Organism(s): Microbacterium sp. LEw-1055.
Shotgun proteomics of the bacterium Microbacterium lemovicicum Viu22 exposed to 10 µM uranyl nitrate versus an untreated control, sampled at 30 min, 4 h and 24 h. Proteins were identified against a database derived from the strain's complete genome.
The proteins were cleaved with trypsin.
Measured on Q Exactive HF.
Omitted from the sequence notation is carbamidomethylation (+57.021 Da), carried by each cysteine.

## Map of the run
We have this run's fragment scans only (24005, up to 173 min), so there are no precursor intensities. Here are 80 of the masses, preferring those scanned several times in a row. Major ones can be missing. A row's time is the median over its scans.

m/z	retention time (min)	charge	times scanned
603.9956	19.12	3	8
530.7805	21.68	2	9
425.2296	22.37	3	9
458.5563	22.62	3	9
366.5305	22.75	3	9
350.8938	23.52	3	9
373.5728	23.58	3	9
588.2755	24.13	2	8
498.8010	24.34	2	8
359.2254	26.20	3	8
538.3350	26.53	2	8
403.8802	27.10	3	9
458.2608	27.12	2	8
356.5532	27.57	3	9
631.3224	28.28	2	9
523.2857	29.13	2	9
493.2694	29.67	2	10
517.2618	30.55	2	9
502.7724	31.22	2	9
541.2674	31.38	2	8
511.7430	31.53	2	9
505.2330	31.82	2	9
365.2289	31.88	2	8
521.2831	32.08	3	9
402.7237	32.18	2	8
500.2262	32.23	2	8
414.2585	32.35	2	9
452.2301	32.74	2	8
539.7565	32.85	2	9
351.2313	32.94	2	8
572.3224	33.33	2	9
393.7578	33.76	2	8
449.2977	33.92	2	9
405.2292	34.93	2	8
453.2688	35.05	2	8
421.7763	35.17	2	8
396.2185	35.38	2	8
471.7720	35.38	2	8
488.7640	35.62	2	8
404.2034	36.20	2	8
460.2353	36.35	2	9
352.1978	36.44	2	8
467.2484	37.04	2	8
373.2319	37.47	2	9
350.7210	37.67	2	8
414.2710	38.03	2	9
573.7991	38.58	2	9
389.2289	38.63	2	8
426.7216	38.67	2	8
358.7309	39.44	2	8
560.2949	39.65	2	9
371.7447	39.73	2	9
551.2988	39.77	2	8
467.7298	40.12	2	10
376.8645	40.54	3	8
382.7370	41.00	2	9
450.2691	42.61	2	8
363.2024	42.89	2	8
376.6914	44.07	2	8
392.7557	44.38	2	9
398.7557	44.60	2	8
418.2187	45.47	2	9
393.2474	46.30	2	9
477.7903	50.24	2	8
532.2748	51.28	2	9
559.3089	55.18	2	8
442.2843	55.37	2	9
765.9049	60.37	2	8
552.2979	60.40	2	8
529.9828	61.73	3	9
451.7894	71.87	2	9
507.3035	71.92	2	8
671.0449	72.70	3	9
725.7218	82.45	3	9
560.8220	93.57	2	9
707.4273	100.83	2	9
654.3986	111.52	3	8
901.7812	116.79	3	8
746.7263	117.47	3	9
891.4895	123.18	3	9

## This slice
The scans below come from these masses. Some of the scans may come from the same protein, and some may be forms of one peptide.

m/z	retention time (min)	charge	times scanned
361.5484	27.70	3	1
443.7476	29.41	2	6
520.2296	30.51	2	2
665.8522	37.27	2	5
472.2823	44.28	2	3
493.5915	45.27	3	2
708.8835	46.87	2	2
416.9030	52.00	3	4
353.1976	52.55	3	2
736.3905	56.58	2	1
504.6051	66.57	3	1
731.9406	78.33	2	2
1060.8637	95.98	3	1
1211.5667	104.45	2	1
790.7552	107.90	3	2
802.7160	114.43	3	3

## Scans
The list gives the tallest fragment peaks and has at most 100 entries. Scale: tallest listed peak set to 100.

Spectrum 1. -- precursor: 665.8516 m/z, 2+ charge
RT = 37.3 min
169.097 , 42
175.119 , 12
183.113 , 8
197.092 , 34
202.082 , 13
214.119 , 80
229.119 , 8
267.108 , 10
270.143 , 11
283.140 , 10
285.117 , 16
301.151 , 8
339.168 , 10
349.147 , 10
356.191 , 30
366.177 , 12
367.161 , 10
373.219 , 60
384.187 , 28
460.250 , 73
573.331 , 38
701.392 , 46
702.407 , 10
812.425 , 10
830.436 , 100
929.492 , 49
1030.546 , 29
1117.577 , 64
Annotated peaks:
175.119	y1
197.092	b2-NH3
202.082	internal NS
214.119	b2
229.119	internal VE
283.140	b3-H2O
301.151	b3
356.191	y3-NH3
373.219	y3
384.187	b4-H2O
460.250	y4
573.331	y5
701.392	y6
812.425	y7-H2O
830.436	y7
929.492	y8
1030.546	y9
1117.577	y10
Best match: VNSTVEQLSPTR
ID confidence: 0.99

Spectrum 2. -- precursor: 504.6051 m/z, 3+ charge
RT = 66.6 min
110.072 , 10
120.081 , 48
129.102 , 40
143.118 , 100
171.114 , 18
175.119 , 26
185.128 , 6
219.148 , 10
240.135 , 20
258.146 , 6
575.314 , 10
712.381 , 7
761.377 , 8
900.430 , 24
Annotated peaks:
110.072	imm(H)
143.118	a2
171.114	b2
175.119	y1
185.128	internal LA
240.135	internal LGS-H2O
258.146	internal LGS
575.314	y5
712.381	y6
900.430	y8
Best match: GLGSLALGMHEASLR
ID confidence: 0.90

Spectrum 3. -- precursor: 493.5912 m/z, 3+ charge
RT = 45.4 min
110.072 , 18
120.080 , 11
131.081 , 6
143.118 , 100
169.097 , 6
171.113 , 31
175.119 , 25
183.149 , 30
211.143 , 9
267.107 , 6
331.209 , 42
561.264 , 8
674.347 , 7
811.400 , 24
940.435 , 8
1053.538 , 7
Annotated peaks:
110.072	imm(H)
143.118	a2
169.097	internal AP
171.113	b2
175.119	y1
183.149	internal PI-CO
211.143	internal PI
267.107	internal EH
331.209	y3
561.264	y5
674.347	y6
811.400	y7
1053.538	y9
Best match: AVSAPIEHIDDGVR
ID confidence: 0.99

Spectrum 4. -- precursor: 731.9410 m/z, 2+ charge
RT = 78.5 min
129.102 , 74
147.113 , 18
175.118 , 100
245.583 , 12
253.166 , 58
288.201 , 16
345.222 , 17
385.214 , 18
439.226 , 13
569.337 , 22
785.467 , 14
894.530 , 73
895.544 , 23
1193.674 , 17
Annotated peaks:
175.118	y1
253.166	b2-NH3
345.222	y3
385.214	b3
439.226	b4-NH3
569.337	b5
894.530	y8
1193.674	y11
Best match: IRDALPPLLEAVR
ID confidence: 0.90
From: 3-deoxy-7-phosphoheptulonate synthase class II (NMQ05_07105, A0ACD4B9R7, Microbacterium maritypicum)

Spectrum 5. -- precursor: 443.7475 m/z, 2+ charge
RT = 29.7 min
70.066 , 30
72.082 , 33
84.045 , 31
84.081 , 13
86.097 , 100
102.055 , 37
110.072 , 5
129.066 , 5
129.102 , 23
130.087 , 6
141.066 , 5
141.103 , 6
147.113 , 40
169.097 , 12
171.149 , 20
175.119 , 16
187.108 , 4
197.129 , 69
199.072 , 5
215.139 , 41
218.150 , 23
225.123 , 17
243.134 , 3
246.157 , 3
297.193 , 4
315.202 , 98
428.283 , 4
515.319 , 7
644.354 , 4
Annotated peaks:
70.066	imm(P)
84.045	imm(E-H2O)
84.081	imm(K-NH3)
86.097	imm(L/I)
102.055	a1
129.102	y1-H2O
130.087	y1-NH3
141.103	internal PA-CO
147.113	y1
169.097	internal PA
215.139	a2
218.150	y2
225.123	b2-H2O
243.134	b2
297.193	y3-H2O
315.202	y3
428.283	y4
515.319	y5
644.354	y6
Best match: ELESIPAK
ID confidence: 0.99

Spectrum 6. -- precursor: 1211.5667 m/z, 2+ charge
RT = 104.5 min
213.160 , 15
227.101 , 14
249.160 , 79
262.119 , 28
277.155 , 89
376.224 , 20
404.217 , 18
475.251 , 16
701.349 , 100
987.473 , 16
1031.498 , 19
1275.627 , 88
Annotated peaks:
213.160	internal IV
227.101	internal PE
249.160	a2
262.119	internal FN
277.155	b2
376.224	b3
404.217	y4
475.251	y5
701.349	y7
1031.498	y11
1275.627	y13
Best match: YIVFNFDTM[+15.9949]PFGATTPEADAAK
ID confidence: 0.90

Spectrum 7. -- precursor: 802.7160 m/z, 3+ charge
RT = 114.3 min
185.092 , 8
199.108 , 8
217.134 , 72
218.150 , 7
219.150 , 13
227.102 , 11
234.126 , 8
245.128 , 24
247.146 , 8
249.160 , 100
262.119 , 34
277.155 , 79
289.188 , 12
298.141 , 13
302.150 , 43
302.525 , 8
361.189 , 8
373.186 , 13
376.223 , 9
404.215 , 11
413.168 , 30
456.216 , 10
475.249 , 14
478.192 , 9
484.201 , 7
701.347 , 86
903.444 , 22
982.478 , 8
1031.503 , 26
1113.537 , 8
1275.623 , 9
Relative to scan 6, this peptide measures about 15.99 Da lighter. Shared peaks include scan 6's b2, b3, y4, y5, y7, y11 and y13.
Annotated peaks:
199.108	internal TP
217.134	internal PF-CO
218.150	y2
219.150	internal VF-CO
227.102	internal PE
234.126	internal FN-CO
245.128	internal PF
247.146	internal VF
249.160	a2
262.119	internal FN
277.155	b2
289.188	y3
298.141	internal PEA
302.150	internal PFG
361.189	internal VFN
373.186	internal PFGA
376.223	b3
404.215	y4
413.168	internal PEAD
475.249	y5
478.192	internal NFDT
484.201	internal PEADA
701.347	y7
903.444	y9
1031.503	y11
1113.537	y21-NH3^2
1275.623	y13
Best match: YIVFNFDTMPFGATTPEADAAK
ID confidence: 0.90

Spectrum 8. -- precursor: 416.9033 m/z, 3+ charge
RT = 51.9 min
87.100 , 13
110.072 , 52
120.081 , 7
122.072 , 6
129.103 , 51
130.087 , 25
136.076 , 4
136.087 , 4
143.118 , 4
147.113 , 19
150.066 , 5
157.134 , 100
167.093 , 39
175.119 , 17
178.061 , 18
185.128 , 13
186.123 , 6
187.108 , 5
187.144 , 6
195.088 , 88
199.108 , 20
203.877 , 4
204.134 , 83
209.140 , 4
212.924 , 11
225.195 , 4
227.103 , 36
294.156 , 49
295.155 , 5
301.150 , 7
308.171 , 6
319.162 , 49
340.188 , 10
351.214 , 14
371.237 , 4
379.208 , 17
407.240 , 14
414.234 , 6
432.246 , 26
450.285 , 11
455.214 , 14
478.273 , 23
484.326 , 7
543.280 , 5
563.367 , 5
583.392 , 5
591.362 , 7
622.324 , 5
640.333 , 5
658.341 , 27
Annotated peaks:
120.081	imm(F)
129.103	y1-H2O
130.087	y1-NH3
147.113	y1
186.123	b3^2
371.237	b3
478.273	b9^2
484.326	b4
543.280	b10-NH3^2
Best match: RITLADDLGFK
ID confidence: 0.90
From: Cryptochrome/photolyase family protein (RSA3_02455, A0A147FBH1, Microbacterium testaceum)

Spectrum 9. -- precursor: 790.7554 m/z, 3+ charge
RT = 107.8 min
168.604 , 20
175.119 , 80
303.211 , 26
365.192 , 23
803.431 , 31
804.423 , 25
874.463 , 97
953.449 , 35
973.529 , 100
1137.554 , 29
Annotated peaks:
175.119	y1
303.211	y2
365.192	b3
803.431	y6
874.463	y7
953.449	b8
973.529	y8
1137.554	b10
Best match: LNHMQSLELAFLVAEELEKR
ID confidence: 0.90
From: 3-deoxy-7-phosphoheptulonate synthase class II (NMQ05_07105, A0ACD4B9R7, Microbacterium maritypicum)

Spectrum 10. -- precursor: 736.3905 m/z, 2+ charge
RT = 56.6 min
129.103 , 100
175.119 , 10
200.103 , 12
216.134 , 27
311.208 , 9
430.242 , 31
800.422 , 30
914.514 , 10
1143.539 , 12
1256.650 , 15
Annotated peaks:
175.119	y1
216.134	b2
311.208	b3-H2O
430.242	y4
800.422	y8
1256.650	y12
Best match: SKLDDLAEAVPGTR
ID confidence: 0.90

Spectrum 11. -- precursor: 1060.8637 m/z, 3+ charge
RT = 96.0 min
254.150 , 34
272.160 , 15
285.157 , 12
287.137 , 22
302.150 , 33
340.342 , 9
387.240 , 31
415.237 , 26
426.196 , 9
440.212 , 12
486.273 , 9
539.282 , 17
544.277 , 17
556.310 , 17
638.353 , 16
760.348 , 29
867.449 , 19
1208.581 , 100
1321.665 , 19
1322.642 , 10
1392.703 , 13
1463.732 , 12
Annotated peaks:
254.150	b3-H2O
272.160	b3
285.157	internal ANV
287.137	internal TAN
302.150	internal PGF
415.237	internal PGFI
440.212	b5-NH3
539.282	b6-NH3
544.277	internal PGFIE
556.310	b6
638.353	y5
1208.581	y10
1321.665	y11
1392.703	y12
1463.732	y13
Best match: GITANVVAPGFIETDMTAALPEDTQAEYKK
ID confidence: 0.90

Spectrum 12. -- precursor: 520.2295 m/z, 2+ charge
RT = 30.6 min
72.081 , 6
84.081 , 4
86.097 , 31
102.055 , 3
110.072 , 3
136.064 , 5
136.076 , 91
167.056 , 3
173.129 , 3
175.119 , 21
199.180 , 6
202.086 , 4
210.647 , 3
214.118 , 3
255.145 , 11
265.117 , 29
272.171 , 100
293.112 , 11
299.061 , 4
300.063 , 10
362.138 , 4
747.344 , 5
Annotated peaks:
86.097	imm(L/I)
102.055	imm(E)
136.076	imm(Y)
175.119	y1
255.145	y2-NH3
265.117	a2
272.171	y2
293.112	b2
362.138	b3-H2O
747.344	y6
Best match: YESLCDPR
ID confidence: 0.90
From: 3-deoxy-7-phosphoheptulonate synthase class II (NMQ05_07105, A0ACD4B9R7, Microbacterium maritypicum)

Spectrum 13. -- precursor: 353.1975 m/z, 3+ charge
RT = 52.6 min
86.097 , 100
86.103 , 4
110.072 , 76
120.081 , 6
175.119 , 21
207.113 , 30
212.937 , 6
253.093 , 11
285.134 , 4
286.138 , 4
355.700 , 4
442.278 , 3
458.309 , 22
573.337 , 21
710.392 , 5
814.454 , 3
Annotated peaks:
86.097	imm(L/I)
110.072	imm(H)
120.081	imm(F)
175.119	y1
253.093	internal HD
285.134	internal FH
286.138	internal DGL
355.700	y6^2
458.309	y4
573.337	y5
710.392	y6
Best match: LSFHDGLIR
ID confidence: 0.99

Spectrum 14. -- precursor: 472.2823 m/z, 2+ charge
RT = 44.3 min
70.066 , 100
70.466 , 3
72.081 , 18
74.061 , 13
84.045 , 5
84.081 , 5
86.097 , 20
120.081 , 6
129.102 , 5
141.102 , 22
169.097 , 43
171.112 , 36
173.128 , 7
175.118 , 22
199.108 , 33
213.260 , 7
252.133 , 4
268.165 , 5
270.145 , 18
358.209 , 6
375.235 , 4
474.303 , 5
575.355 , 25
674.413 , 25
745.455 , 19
Annotated peaks:
70.066	imm(P)
72.081	imm(V)
74.061	a1
86.097	imm(L/I)
141.102	internal PA-CO
169.097	internal PA
171.112	a2
175.118	y1
199.108	b2
252.133	b3-H2O
268.165	internal PAV
270.145	b3
358.209	y3-NH3
375.235	y3
474.303	y4
575.355	y5
674.413	y6
745.455	y7
Best match: TPAVTVSLR
ID confidence: 0.99

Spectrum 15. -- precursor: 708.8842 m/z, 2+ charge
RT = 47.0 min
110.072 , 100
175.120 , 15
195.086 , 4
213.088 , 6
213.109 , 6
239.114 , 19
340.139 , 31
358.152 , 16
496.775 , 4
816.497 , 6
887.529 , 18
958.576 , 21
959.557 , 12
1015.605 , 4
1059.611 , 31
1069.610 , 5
Annotated peaks:
110.072	imm(H)
175.120	y1
239.114	internal HT
340.139	b3-H2O
358.152	b3
816.497	y7
887.529	y8
958.576	y9
1059.611	y10
Best match: GYHTAASTLNLIR
ID confidence: 0.45
Also possible: GYHTAASTINLIR (prob. 0.45)
From: 3-deoxy-7-phosphoheptulonate synthase class II (NMQ05_07105, A0ACD4B9R7, Microbacterium maritypicum)

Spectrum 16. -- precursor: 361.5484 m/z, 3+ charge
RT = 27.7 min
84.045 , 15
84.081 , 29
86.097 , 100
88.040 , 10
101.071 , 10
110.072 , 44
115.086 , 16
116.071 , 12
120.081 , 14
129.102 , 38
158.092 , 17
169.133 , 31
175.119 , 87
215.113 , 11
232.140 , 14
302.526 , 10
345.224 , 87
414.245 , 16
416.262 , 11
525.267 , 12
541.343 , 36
Annotated peaks:
84.045	imm(Q-NH3)
86.097	imm(L/I)
101.071	imm(Q)
129.102	a2
158.092	y1-NH3
175.119	y1
215.113	y2-NH3
232.140	y2
345.224	y3
414.245	y8^2
416.262	y4
Best match: VGVVSQPAIGR
ID confidence: 0.45
Also possible: VGVVSQPALGR (prob. 0.45); QGKLDPVIGR (prob. 0.10)
From: Histidinol-phosphatase (MTE01_20050, A0A4Y3QPM8, Microbacterium testaceum)

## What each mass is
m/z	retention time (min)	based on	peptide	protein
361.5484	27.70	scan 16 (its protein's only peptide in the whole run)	VGVVSQPAIGR (I or L uncertain)	Histidinol-phosphatase (A0A4Y3QPM8) (rests on one peptide)
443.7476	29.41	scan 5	ELESIPAK	-
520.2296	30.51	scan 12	YESLCDPR	3-deoxy-7-phosphoheptulonate synthase class II (A0ACD4B9R7)
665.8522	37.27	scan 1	VNSTVEQLSPTR	-
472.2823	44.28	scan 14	TPAVTVSLR	-
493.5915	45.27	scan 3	AVSAPIEHIDDGVR	-
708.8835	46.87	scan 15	GYHTAASTLNLIR (I or L uncertain)	3-deoxy-7-phosphoheptulonate synthase class II (A0ACD4B9R7)
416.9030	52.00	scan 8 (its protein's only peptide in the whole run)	RITLADDLGFK	Cryptochrome/photolyase family protein (A0A147FBH1) (rests on one peptide)
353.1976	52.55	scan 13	LSFHDGLIR	-
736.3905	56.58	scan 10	SKLDDLAEAVPGTR	-
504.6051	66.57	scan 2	GLGSLALGMHEASLR	-
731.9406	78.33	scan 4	IRDALPPLLEAVR	3-deoxy-7-phosphoheptulonate synthase class II (A0ACD4B9R7)
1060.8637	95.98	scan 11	GITANVVAPGFIETDMTAALPEDTQAEYKK	-
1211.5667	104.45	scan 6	YIVFNFDTM[+15.9949]PFGATTPEADAAK	-
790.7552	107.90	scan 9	LNHMQSLELAFLVAEELEKR	3-deoxy-7-phosphoheptulonate synthase class II (A0ACD4B9R7)
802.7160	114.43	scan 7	YIVFNFDTMPFGATTPEADAAK	-

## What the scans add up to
- Scans 4, 9, 12 and 15: 4 peptides of 3-deoxy-7-phosphoheptulonate synthase class II (NMQ05_07105, A0ACD4B9R7, Microbacterium maritypicum). These scans cover residues 159-171, 326-338 and 419-446 of its 446 residues.